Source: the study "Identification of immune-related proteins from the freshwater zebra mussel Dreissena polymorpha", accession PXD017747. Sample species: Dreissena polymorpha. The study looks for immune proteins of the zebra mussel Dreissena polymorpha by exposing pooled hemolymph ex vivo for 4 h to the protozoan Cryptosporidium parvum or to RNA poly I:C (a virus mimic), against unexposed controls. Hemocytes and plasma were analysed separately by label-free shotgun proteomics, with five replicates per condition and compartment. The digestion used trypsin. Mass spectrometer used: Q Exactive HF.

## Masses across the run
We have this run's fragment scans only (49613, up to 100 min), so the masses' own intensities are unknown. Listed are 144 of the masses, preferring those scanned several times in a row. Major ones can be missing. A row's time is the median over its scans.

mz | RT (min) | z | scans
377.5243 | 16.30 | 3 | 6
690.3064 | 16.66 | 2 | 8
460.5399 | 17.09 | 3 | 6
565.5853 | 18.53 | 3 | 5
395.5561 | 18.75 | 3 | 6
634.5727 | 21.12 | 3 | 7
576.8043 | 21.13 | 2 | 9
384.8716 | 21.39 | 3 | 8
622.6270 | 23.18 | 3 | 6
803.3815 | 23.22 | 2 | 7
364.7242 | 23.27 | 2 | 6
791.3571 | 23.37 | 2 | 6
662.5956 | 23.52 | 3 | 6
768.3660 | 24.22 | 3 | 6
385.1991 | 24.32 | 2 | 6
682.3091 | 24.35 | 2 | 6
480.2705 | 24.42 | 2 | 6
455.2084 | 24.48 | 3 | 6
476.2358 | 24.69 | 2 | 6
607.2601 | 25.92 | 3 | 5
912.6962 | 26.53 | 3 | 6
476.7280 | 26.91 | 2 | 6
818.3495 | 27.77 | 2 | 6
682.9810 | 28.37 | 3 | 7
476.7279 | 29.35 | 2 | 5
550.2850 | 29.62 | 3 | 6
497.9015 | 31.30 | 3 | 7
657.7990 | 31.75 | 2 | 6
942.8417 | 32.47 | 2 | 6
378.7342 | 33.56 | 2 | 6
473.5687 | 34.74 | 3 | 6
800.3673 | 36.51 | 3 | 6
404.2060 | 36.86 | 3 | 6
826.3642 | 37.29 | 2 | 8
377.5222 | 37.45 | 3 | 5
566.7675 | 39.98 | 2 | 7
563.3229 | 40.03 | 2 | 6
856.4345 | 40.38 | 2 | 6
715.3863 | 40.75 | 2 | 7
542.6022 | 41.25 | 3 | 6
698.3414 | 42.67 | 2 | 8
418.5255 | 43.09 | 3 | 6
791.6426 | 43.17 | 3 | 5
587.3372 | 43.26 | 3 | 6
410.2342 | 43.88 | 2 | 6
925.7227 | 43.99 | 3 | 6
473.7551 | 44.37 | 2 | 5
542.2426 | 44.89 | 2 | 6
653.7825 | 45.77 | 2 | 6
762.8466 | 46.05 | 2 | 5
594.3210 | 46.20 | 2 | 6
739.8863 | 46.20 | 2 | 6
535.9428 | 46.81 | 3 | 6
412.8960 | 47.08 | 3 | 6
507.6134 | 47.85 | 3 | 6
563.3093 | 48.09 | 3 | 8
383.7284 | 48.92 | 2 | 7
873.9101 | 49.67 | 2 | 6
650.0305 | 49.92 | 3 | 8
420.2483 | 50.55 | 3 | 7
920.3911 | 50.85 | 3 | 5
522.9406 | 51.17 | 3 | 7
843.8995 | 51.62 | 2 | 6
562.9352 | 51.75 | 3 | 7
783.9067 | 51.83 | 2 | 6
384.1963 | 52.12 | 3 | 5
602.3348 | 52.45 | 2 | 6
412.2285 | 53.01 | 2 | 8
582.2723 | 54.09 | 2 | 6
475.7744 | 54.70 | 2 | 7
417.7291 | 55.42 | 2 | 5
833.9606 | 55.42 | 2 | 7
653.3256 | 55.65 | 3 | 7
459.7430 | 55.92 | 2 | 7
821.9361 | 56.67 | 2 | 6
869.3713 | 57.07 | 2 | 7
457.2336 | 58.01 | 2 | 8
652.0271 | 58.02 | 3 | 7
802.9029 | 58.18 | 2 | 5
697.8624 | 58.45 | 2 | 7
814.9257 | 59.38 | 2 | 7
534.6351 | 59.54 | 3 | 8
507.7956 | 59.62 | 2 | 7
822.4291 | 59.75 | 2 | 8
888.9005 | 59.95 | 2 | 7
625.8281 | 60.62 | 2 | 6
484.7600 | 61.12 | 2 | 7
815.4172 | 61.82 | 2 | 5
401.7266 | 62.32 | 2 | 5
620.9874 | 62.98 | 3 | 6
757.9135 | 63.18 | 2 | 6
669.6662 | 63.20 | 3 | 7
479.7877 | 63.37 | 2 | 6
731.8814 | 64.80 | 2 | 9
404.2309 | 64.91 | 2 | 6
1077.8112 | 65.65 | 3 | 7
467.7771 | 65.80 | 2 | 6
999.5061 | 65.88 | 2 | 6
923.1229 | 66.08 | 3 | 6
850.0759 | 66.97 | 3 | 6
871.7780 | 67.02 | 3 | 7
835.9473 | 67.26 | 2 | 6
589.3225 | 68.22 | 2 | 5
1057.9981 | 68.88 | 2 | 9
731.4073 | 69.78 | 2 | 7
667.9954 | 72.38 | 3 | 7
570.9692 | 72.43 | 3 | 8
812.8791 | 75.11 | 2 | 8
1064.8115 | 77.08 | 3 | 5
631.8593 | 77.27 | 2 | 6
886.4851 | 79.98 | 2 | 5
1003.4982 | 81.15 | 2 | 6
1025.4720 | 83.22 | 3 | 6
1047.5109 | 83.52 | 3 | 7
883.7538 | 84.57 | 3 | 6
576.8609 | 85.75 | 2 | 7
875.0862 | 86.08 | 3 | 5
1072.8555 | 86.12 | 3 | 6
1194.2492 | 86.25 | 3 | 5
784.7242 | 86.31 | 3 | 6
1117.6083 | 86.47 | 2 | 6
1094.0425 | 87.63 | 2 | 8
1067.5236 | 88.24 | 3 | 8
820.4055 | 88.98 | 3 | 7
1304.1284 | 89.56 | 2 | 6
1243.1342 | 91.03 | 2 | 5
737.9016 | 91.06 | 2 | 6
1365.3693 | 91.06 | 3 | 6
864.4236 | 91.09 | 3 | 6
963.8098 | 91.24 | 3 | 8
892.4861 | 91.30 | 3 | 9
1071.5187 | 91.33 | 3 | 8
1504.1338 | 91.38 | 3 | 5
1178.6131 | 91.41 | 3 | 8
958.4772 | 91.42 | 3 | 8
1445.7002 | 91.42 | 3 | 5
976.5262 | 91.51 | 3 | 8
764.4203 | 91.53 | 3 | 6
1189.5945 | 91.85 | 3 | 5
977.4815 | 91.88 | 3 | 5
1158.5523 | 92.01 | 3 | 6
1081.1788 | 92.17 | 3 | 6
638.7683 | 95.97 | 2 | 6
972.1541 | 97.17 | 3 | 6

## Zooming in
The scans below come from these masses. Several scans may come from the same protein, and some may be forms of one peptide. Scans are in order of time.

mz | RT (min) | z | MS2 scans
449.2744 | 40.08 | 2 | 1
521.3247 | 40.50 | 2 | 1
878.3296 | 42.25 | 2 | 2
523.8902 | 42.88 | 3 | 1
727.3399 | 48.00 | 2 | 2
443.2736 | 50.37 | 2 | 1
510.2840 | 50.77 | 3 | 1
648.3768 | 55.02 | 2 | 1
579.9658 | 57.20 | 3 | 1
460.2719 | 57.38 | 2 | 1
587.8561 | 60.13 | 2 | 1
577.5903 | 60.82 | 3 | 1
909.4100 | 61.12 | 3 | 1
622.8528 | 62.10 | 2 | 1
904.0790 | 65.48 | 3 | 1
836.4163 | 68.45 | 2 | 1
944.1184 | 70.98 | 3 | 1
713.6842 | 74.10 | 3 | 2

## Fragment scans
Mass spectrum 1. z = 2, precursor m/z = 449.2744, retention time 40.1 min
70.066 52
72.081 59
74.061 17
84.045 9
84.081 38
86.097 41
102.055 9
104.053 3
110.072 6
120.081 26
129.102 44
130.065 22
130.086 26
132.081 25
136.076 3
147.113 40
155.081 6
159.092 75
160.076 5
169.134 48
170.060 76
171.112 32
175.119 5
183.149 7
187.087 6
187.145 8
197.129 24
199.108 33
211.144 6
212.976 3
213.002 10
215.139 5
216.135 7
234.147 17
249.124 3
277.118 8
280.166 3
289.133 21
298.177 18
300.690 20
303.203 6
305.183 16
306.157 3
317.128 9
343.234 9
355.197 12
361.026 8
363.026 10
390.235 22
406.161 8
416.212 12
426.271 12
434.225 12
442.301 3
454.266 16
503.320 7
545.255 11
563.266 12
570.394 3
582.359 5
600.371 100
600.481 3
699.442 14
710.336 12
Peptide: TPVPLSGVK (0.99)
From: NodB homology domain-containing protein (DPMN_078222, A0A9D3YNE7)
Annotation:
70.066	immonium P
72.081	immonium V
74.061	a1
84.081	immonium K-NH3
86.097	immonium L/I
129.102	y1-H2O
130.086	y1-NH3
147.113	y1
169.134	internal-PV-CO
171.112	a2
183.149	internal-PL-CO
197.129	internal-PV
199.108	b2
211.144	internal-PL
280.166	b3-H2O
298.177	b3
300.690	y6++
303.203	y3
355.197	internal-PLSG
390.235	y4
454.266	internal-PLSGV
503.320	y5
582.359	y6-H2O
600.371	y6
699.442	y7
Probably co-isolated: WFEEASK/2 at m/z 448.71, with y2 234.147, y3 305.183, y4 434.225, y5 563.266, y6 710.336

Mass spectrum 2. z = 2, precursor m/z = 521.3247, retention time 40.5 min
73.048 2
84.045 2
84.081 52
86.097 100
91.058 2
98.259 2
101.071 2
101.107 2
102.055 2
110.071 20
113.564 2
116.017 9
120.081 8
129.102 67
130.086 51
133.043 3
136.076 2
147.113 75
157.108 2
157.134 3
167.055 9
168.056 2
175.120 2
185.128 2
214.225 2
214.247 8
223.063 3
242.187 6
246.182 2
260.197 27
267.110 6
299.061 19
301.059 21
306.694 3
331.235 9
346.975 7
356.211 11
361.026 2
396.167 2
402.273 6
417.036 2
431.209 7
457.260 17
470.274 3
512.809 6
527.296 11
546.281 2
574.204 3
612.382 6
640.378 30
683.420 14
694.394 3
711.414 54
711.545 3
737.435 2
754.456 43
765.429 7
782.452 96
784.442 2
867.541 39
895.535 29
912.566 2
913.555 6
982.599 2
Peptide: RLAEGLAALK (0.99)
From: Glyoxylate reductase/hydroxypyruvate reductase (DPMN_168423, A0A9D4F1R7)
Annotation:
84.045	immonium E-H2O
84.081	immonium K-NH3
86.097	immonium L/I
101.107	immonium K
102.055	immonium E
129.102	y1-H2O
130.086	y1-NH3
147.113	y1
157.134	internal-LA-CO
185.128	internal-LA
242.187	y2-H2O
260.197	y2
331.235	y3
356.211	b7++
402.273	y4
470.274	b4
512.809	prec-NH3++
527.296	b5
612.382	a6
640.378	b6
683.420	a7
694.394	b7-NH3
711.414	b7
754.456	a8
765.429	b8-NH3
782.452	b8
867.541	a9
895.535	b9

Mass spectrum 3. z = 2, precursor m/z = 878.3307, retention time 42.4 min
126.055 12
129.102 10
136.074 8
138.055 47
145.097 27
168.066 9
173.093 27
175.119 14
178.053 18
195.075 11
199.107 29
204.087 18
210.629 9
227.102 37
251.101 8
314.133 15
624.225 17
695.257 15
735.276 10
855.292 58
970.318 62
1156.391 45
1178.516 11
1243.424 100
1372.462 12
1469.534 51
Peptide: TANPESWDC[Carbamidomethyl]AEC[Carbamidomethyl]C[Carbamidomethyl]R (0.99)
From: Alpha-macroglobulin receptor-binding domain-containing protein (DPMN_178359, A0A9D4EEW2)
Annotation:
145.097	a2
173.093	b2
175.119	y1
199.107	internal-PE-CO
227.102	internal-PE
314.133	internal-PES
624.225	y4
695.257	y5
735.276	y11++
855.292	y6
970.318	y7
1156.391	y8
1243.424	y9
1372.462	y10
1469.534	y11

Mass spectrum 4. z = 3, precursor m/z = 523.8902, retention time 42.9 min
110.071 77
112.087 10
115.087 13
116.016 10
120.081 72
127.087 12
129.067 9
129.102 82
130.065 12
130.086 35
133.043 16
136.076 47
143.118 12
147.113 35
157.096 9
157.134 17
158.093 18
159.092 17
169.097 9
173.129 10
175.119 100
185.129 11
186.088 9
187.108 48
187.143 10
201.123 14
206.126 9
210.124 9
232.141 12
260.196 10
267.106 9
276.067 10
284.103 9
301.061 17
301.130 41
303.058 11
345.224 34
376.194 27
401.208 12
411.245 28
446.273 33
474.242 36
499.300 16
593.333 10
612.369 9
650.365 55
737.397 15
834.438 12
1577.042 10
Peptide: YHC[Carbamidomethyl]DC[Carbamidomethyl]PSGFTLGR (0.99)
From: Uncharacterized protein (DPMN_106619, A0A9D4K5B7)
Annotation:
110.071	immonium H
112.087	immonium R-NH3
120.081	immonium F
133.043	immonium C(cam)
136.076	immonium Y
158.093	y1-NH3
175.119	y1
232.141	y2
276.067	internal-C[Carbamidomethyl]D
301.130	b2
345.224	y3
446.273	y4
593.333	y5
650.365	y6
737.397	y7
834.438	y8

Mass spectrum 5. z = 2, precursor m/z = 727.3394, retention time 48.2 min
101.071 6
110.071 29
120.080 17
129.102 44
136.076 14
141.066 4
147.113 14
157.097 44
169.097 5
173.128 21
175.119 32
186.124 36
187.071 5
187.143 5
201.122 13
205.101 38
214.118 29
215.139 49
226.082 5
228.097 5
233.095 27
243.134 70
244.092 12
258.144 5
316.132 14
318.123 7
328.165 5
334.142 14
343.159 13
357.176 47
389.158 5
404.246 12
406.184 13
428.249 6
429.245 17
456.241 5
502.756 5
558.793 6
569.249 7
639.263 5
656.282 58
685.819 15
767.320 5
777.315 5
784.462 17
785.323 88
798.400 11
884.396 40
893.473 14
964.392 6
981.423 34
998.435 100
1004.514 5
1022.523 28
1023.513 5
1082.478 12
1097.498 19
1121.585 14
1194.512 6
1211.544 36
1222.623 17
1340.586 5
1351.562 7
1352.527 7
Peptide: IENVNVESYAC[Carbamidomethyl]R (0.99)
From: FAD-binding PCMH-type domain-containing protein (DPMN_056899, A0A9D4HU16)
Annotation:
136.076	immonium Y
175.119	y1
186.124	internal-NV-CO
214.118	internal-NV
215.139	a2
226.082	internal-EN-H2O
243.134	b2
244.092	internal-EN
318.123	y2-NH3
343.159	internal-ENV
357.176	b3
389.158	y3-NH3
406.184	y3
428.249	a4
456.241	b4
569.249	y4
656.282	y5
767.320	y6-H2O
785.323	y6
798.400	b7
884.396	y7
998.435	y8
1097.498	y9
1194.512	y10-NH3
1211.544	y10
1340.586	y11

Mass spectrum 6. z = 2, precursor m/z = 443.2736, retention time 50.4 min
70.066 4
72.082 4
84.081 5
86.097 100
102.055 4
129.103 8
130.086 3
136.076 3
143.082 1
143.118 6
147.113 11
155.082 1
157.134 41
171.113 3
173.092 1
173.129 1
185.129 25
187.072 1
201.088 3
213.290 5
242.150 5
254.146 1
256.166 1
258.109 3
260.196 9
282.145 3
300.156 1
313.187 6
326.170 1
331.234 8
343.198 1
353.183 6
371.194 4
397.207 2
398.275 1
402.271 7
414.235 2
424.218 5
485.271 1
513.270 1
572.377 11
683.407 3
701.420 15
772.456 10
Compared with scan 2, this peptide measures about 156.10 Da lighter. Recurring here: scan 2's y1, y2, y3 and y4. Shifted by that mass: scan 2's b5 to 371.194 (b4 here).
Peptide: LAEGLAALK (0.99)
From: Glyoxylate reductase/hydroxypyruvate reductase (DPMN_168423, A0A9D4F1R7)
Annotation:
84.081	immonium K-NH3
86.097	immonium L/I
102.055	immonium E
129.103	y1-H2O
130.086	y1-NH3
143.082	internal-AA
143.118	internal-GL-CO
147.113	y1
157.134	a2
171.113	internal-GL
173.092	internal-AE-CO
185.129	b2
187.072	internal-EG
201.088	internal-AE
242.150	internal-GLA
256.166	internal-LAA
258.109	internal-AEG
260.196	y2
282.145	internal-EGL-H2O
300.156	internal-EGL
313.187	internal-GLAA
331.234	y3
343.198	a4
353.183	b4-H2O
371.194	b4
402.271	y4
572.377	y6
683.407	y7-H2O
701.420	y7
772.456	y8

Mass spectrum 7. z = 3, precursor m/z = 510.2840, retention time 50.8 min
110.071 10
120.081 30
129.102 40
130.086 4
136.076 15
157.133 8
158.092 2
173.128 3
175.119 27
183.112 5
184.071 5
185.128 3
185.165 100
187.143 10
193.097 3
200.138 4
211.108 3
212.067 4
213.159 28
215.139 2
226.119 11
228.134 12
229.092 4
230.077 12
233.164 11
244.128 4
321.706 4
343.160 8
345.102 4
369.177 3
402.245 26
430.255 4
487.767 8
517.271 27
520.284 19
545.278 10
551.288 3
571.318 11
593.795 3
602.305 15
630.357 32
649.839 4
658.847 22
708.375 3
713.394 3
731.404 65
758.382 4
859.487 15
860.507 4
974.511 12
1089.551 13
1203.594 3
Peptide: LVLNDDKTIDNLR (0.99)
From: FAD-binding PCMH-type domain-containing protein (DPMN_056899, A0A9D4HU16)
Annotation:
158.092	y1-NH3
175.119	y1
185.165	a2
187.143	internal-TI-CO
200.138	internal-LN-CO
213.159	b2
215.139	internal-TI
228.134	internal-LN
230.077	internal-ND
244.128	internal-DK
343.160	internal-LND
345.102	internal-NDD
402.245	y3
430.255	y7++
487.767	y8++
517.271	y4
545.278	y9++
593.795	y10-NH3++
602.305	y10++
630.357	y5
649.839	y11-H2O++
658.847	y11++
708.375	y12++
713.394	y6-H2O
731.404	y6
859.487	y7
974.511	y8
1089.551	y9
1203.594	y10

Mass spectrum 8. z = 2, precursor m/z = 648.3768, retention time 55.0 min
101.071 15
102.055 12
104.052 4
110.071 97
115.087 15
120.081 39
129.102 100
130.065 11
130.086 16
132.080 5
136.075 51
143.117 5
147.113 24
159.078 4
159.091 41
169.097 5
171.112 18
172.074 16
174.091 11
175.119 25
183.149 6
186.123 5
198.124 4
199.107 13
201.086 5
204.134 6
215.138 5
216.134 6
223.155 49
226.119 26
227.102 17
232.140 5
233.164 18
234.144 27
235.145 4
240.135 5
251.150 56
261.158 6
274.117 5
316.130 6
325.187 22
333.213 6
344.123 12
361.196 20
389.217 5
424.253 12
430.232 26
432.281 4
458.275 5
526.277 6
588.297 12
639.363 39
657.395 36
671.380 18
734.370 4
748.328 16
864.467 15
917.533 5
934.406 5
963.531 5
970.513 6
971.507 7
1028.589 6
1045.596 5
Peptide: HLQFIPQVVSK (0.99)
From: Amidohydrolase-related domain-containing protein (DPMN_115809, A0A9D4QTP7)
Annotation:
101.071	immonium Q
110.071	immonium H
120.081	immonium F
129.102	y1-H2O
130.086	y1-NH3
147.113	y1
198.124	internal-PQ-CO
216.134	y2-H2O
223.155	a2
226.119	internal-PQ
233.164	internal-FI-CO
234.144	y2
251.150	b2
261.158	internal-FI
325.187	internal-PQV
333.213	y3
361.196	b3-H2O
389.217	internal-LQF
424.253	internal-PQVV
432.281	y4
526.277	b4
639.363	b5
657.395	y6
864.467	b7
917.533	y8
963.531	b8
1028.589	y9-NH3
1045.596	y9

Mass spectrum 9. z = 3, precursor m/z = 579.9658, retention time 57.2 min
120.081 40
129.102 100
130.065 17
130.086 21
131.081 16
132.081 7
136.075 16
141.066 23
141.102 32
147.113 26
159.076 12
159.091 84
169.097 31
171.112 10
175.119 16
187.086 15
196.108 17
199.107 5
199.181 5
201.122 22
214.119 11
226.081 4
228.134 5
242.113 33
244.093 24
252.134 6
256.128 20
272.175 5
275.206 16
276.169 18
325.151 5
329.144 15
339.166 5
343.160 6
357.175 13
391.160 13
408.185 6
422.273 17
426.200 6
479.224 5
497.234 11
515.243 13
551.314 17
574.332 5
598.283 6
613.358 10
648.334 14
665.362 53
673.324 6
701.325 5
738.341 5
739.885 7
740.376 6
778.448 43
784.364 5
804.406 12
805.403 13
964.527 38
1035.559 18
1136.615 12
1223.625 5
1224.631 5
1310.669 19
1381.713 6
Peptide: GTTPASSTAWINEFKK (0.99)
From: NodB homology domain-containing protein (DPMN_078222, A0A9D3YNE7)
Annotation:
120.081	immonium F
129.102	y1-H2O
130.086	y1-NH3
131.081	a2
141.066	b2-H2O
141.102	internal-PA-CO
147.113	y1
159.076	b2
159.091	immonium W
169.097	internal-PA
171.112	internal-TP-CO
199.107	internal-TP
226.081	internal-NE-H2O
228.134	internal-IN
242.113	b3-H2O
244.093	internal-NE
256.128	internal-PAS
275.206	y2
276.169	internal-FK
339.166	b4-H2O
343.160	internal-PASS
357.175	b4
391.160	internal-NEF
422.273	y3
497.234	b6-H2O
515.243	b6
551.314	y4
648.334	y5-NH3
665.362	y5
739.885	y13++
778.448	y6
964.527	y7
1035.559	y8
1136.615	y9
1223.625	y10
1224.631	y10 13C
1310.669	y11
1381.713	y12

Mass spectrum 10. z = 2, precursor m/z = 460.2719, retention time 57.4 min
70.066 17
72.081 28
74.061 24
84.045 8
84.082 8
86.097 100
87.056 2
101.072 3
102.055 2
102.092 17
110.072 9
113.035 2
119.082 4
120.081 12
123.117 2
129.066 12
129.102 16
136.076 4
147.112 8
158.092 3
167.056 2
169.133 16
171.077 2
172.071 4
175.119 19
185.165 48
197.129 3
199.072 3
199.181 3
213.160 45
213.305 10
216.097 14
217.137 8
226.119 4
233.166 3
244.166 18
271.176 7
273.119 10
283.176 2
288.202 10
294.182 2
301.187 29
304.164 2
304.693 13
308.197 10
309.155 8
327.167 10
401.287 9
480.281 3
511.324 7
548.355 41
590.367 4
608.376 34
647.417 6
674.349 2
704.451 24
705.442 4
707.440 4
Peptide: TNGVFLIR (0.99)
From: Adapter molecule Crk (DPMN_008509, A0A9D4MV96)
Annotation:
72.081	immonium V
74.061	a1
86.097	immonium L/I
87.056	immonium N
120.081	immonium F
158.092	y1-NH3
172.071	internal-NG
175.119	y1
199.072	b2-NH3
216.097	b2
271.176	y2-NH3
273.119	b3
288.202	y2
304.164	internal-GVF
401.287	y3
548.355	y4
647.417	y5
704.451	y6

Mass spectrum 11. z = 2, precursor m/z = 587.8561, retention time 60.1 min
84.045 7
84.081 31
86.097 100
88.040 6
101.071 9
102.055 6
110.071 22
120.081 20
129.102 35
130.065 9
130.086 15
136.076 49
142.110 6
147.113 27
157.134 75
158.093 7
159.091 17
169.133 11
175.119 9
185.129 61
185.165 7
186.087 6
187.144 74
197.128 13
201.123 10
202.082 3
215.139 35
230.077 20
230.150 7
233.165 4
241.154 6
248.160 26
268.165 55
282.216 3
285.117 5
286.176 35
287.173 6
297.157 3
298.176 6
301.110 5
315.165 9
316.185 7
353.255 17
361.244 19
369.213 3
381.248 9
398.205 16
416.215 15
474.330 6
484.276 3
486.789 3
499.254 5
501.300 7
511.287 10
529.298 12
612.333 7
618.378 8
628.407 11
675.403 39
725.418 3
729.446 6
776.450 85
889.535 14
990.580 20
Peptide: ALTITGGSLITK (0.99)
From: Alpha-macroglobulin receptor-binding domain-containing protein (DPMN_178359, A0A9D4EEW2)
Annotation:
84.081	immonium K-NH3
86.097	immonium L/I
129.102	y1-H2O
130.086	y1-NH3
147.113	y1
157.134	a2
185.129	b2
187.144	internal-LT-CO
197.128	internal-LT-H2O
201.123	internal-SL
202.082	internal-GGS
215.139	internal-LT
230.150	y2-H2O
248.160	y2
268.165	b3-H2O
286.176	b3
298.176	internal-TIT-H2O
315.165	internal-GGSL
316.185	internal-TIT
361.244	y3
381.248	b4-H2O
474.330	y4
486.789	y10-H2O++
618.378	y6
675.403	y7
776.450	y8
889.535	y9
990.580	y10

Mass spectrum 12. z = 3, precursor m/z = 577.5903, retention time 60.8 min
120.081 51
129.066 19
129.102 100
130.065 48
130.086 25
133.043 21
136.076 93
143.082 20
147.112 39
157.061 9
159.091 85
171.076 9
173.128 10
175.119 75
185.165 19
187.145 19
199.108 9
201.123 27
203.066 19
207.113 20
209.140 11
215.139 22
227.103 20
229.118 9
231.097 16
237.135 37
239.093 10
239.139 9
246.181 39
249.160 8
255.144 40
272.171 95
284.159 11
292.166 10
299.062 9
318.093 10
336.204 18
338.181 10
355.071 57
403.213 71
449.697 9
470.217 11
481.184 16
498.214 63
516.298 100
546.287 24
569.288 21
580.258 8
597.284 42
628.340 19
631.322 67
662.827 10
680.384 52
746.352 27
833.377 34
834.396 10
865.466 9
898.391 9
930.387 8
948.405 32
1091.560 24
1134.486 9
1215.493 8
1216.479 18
Peptide: C[Carbamidomethyl]TVHVWDSDDIMPR (0.99)
From: Glyoxylate reductase/hydroxypyruvate reductase (DPMN_168423, A0A9D4F1R7)
Annotation:
133.043	a1
159.091	immonium W
173.128	internal-TV-CO
175.119	y1
201.123	internal-TV
203.066	internal-DS
209.140	internal-VH-CO
229.118	internal-DI
237.135	internal-VH
255.144	y2-NH3
272.171	y2
318.093	internal-DSD
336.204	internal-VHV
338.181	internal-TVH
403.213	y3
449.697	b7++
470.217	a4
498.214	b4
516.298	y4
569.288	a5
597.284	b5
631.322	y5
746.352	y6
833.377	y7
898.391	b7
930.387	y8-H2O
948.405	y8
1134.486	y9
1215.493	b10

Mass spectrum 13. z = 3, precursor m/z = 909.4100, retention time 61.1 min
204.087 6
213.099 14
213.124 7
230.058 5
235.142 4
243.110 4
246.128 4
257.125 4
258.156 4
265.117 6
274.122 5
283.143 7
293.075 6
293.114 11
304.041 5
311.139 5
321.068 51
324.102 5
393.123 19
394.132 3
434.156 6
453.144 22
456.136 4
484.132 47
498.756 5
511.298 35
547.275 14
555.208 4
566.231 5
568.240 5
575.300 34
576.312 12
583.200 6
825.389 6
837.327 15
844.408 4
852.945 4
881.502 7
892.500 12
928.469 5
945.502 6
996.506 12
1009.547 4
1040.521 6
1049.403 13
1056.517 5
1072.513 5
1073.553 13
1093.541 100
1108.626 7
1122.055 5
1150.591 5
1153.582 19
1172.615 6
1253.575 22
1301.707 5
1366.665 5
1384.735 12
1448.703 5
Peptide: C[Carbamidomethyl]C[Carbamidomethyl]YVFYEQQFEVQNQKPGVM[Oxidation]R (0.90)
From: Alpha-macroglobulin receptor-binding domain-containing protein (DPMN_178359, A0A9D4EEW2)
Annotation:
258.156	y2-CH4SO
293.075	a2
321.068	b2
456.136	a3
484.132	b3
511.298	y5-CH4SO
555.208	a4
568.240	internal-FYEQ
575.300	y5
583.200	b4
844.408	y14-NH3++
852.945	y14++
928.469	y8-NH3
945.502	y8
1040.521	y17-CH4SO++
1056.517	y9-NH3
1072.513	y17++
1073.553	y9
1108.626	y10-CH4SO
1122.055	y18++
1172.615	y10
1384.735	y12-CH4SO
1448.703	y12

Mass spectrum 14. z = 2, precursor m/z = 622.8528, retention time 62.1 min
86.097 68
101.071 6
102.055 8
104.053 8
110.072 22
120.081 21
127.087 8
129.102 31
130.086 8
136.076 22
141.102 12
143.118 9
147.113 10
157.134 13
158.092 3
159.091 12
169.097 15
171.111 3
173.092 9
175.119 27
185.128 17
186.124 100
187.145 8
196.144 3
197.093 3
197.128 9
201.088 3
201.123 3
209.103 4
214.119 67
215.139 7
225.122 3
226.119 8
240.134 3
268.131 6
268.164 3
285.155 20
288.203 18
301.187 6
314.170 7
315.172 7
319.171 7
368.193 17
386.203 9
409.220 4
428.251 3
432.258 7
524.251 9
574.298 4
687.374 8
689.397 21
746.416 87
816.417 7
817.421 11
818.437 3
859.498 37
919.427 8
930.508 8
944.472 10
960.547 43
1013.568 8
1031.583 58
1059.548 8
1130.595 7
Peptide: NVATLGGSILSGR (0.99)
From: FAD-binding PCMH-type domain-containing protein (DPMN_056899, A0A9D4HU16)
Annotation:
86.097	immonium L/I
143.118	internal-VA-CO
158.092	y1-NH3
171.111	internal-VA
173.092	internal-AT
175.119	y1
186.124	a2
187.145	internal-TL-CO
197.093	b2-NH3
197.128	internal-TL-H2O
201.123	internal-SI
214.119	b2
215.139	internal-TL
268.131	b3-NH3
285.155	b3
319.171	y3
368.193	b4-H2O
386.203	b4
432.258	y4
689.397	y7
746.416	y8
859.498	y9
960.547	y10
1013.568	b11
1031.583	y11

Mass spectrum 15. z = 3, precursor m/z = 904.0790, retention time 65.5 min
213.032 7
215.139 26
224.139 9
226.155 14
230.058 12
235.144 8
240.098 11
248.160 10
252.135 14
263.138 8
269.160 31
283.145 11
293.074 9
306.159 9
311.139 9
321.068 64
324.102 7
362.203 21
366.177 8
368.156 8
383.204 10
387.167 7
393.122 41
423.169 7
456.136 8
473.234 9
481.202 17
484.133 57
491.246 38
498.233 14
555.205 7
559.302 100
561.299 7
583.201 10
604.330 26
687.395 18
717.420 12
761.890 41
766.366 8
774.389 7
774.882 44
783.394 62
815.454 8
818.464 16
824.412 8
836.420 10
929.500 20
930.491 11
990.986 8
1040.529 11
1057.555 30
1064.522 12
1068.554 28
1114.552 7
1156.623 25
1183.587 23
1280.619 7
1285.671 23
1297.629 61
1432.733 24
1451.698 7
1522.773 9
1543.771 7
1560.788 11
Against scan 13, the neutral mass is about 15.99 Da lighter. Shared peaks include that scan's b2, b3 and b4. Moved by the same mass: that scan's y5 to 559.302, y8 to 929.500, y9 to 1057.555, y10 to 1156.623, y12 to 1432.733.
Peptide: C[Carbamidomethyl]C[Carbamidomethyl]YVFYEQQFEVQNQKPGVMR (0.99)
From: Alpha-macroglobulin receptor-binding domain-containing protein (DPMN_178359, A0A9D4EEW2)
Annotation:
293.074	a2
306.159	y2
321.068	b2
423.169	internal-C[Carbamidomethyl]YV
456.136	a3
484.133	b3
555.205	a4
559.302	y5
583.201	b4
687.395	y6
815.454	y7
836.420	y14-NH3++
929.500	y8
990.986	y16++
1040.529	y9-NH3
1057.555	y9
1064.522	y17++
1156.623	y10
1285.671	y11
1432.733	y12
1543.771	y13-NH3
1560.788	y13

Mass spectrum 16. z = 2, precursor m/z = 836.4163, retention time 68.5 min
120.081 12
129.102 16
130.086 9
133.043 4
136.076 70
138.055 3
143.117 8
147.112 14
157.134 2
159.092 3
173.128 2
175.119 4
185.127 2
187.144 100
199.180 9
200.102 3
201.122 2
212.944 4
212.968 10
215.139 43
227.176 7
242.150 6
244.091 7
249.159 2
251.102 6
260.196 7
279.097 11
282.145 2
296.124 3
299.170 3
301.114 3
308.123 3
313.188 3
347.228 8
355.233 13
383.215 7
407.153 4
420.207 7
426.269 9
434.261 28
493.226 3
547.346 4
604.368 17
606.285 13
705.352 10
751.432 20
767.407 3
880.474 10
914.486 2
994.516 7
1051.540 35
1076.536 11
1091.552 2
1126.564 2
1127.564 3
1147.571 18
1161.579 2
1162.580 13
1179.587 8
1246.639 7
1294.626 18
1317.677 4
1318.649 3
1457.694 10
Peptide: TLYDQGNEFGISSIK (0.99)
From: NodB homology domain-containing protein (DPMN_078222, A0A9D3YNE7)
Annotation:
120.081	immonium F
129.102	y1-H2O
130.086	y1-NH3
136.076	immonium Y
147.112	y1
173.128	internal-IS-CO
187.144	a2
201.122	internal-IS
215.139	b2
244.091	internal-DQ
251.102	internal-YD-CO
260.196	y2
279.097	internal-YD
301.114	internal-DQG
347.228	y3
407.153	internal-YDQ
434.261	y4
493.226	b4
547.346	y5
604.368	y6
751.432	y7
880.474	y8
994.516	y9
1051.540	y10
1161.579	y11-H2O
1162.580	y11-NH3
1179.587	y11
1294.626	y12
1457.694	y13
Probably co-isolated: LLQAVASNGIVWSGEK/2 at m/z 836.46, with b2 227.176, b3 355.233, y4 420.207, b4 426.269, y5 606.285, y6 705.352, y10 1076.536, y11 1147.571, y12 1246.639, y13 1317.677

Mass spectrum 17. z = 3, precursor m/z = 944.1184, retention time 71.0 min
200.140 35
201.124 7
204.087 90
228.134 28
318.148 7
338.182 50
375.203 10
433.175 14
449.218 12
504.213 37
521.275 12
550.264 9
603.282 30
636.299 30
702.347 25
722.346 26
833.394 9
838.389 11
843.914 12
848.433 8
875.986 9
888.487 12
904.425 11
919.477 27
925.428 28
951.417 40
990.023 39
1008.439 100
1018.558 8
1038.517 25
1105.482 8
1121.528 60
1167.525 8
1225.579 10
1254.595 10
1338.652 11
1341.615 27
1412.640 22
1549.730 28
Peptide: not identified
Seems to contain ions of: AVM[Oxidation]DAVVMATENGSTTIIGGGDTATC[Carbamidomethyl]AAK/3 at m/z 943.45, with b3 318.148, b4 433.175, y4 449.218, b5 504.213, y5 550.264, b6 603.282, b7 702.347, y7 722.346, b8 833.394, b9 904.425, y10 951.417, y11 1008.439, y12 1121.528

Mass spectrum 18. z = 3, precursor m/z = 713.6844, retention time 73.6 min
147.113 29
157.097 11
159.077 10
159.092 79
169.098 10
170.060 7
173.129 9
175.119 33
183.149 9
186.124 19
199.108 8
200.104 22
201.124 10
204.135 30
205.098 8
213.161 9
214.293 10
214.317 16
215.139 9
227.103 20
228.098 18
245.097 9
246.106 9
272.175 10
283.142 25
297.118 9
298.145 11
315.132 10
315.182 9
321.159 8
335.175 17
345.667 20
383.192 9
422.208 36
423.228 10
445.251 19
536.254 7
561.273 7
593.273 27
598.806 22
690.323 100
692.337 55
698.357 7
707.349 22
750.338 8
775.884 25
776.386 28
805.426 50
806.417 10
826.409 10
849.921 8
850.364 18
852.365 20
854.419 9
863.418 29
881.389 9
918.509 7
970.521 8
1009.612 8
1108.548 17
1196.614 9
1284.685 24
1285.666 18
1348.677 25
Peptide: SGTSGSWKPM[Oxidation]WLLGNVSMGK (0.90)
From: Glyoxylate reductase/hydroxypyruvate reductase (DPMN_168423, A0A9D4F1R7)
Annotation:
147.113	y1
159.092	immonium W
186.124	y2-H2O
204.135	y2
228.098	b3-H2O
246.106	b3
315.132	b4-H2O
335.175	y3
422.208	y4
692.337	y7
805.426	y8
918.509	y9
1284.685	y12-CH4SO
1348.677	y12

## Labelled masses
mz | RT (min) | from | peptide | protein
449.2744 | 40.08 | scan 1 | TPVPLSGVK | NodB homology domain-containing protein (A0A9D3YNE7)
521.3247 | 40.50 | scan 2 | RLAEGLAALK | Glyoxylate reductase/hydroxypyruvate reductase (A0A9D4F1R7)
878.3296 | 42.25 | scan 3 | TANPESWDC[Carbamidomethyl]AEC[Carbamidomethyl]C[Carbamidomethyl]R | Alpha-macroglobulin receptor-binding domain-containing protein (A0A9D4EEW2)
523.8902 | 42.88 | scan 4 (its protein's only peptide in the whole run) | YHC[Carbamidomethyl]DC[Carbamidomethyl]PSGFTLGR | Uncharacterized protein (A0A9D4K5B7) (rests on one peptide)
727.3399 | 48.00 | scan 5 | IENVNVESYAC[Carbamidomethyl]R | FAD-binding PCMH-type domain-containing protein (A0A9D4HU16)
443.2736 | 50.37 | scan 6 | LAEGLAALK | Glyoxylate reductase/hydroxypyruvate reductase (A0A9D4F1R7)
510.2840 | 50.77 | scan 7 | LVLNDDKTIDNLR | FAD-binding PCMH-type domain-containing protein (A0A9D4HU16)
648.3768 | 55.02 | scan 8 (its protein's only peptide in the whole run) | HLQFIPQVVSK | Amidohydrolase-related domain-containing protein (A0A9D4QTP7) (rests on one peptide)
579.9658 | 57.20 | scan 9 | GTTPASSTAWINEFKK | NodB homology domain-containing protein (A0A9D3YNE7)
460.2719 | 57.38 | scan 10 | TNGVFLIR | Adapter molecule Crk (A0A9D4MV96)
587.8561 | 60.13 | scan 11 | ALTITGGSLITK | Alpha-macroglobulin receptor-binding domain-containing protein (A0A9D4EEW2)
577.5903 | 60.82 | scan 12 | C[Carbamidomethyl]TVHVWDSDDIMPR | Glyoxylate reductase/hydroxypyruvate reductase (A0A9D4F1R7)
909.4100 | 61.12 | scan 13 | C[Carbamidomethyl]C[Carbamidomethyl]YVFYEQQFEVQNQKPGVM[Oxidation]R | Alpha-macroglobulin receptor-binding domain-containing protein (A0A9D4EEW2)
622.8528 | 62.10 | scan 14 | NVATLGGSILSGR | FAD-binding PCMH-type domain-containing protein (A0A9D4HU16)
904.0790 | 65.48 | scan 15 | C[Carbamidomethyl]C[Carbamidomethyl]YVFYEQQFEVQNQKPGVMR | Alpha-macroglobulin receptor-binding domain-containing protein (A0A9D4EEW2)
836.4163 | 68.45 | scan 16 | TLYDQGNEFGISSIK | NodB homology domain-containing protein (A0A9D3YNE7)
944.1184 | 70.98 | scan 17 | not assigned | -
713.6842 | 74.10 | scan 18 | SGTSGSWKPM[Oxidation]WLLGNVSMGK | Glyoxylate reductase/hydroxypyruvate reductase (A0A9D4F1R7)

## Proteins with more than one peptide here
- Scans 1, 9 and 16: 3 peptides of NodB homology domain-containing protein (DPMN_078222, A0A9D3YNE7). These scans cover residues 99-129 and 311-319 of its 327 residues.
- Scans 2, 6, 12 and 18: 4 peptides of Glyoxylate reductase/hydroxypyruvate reductase (DPMN_168423, A0A9D4F1R7). These scans cover residues 24-37 and 120-149 of its 311 residues.
- Scans 3, 11, 13 and 15: 3 peptides of Alpha-macroglobulin receptor-binding domain-containing protein (DPMN_178359, A0A9D4EEW2). These scans cover residues 27-40, 208-219 and 297-317 of its 378 residues.
- Scans 5, 7 and 14: 3 peptides of FAD-binding PCMH-type domain-containing protein (DPMN_056899, A0A9D4HU16). These scans cover residues 175-187, 263-275 and 684-695 of its 1110 residues.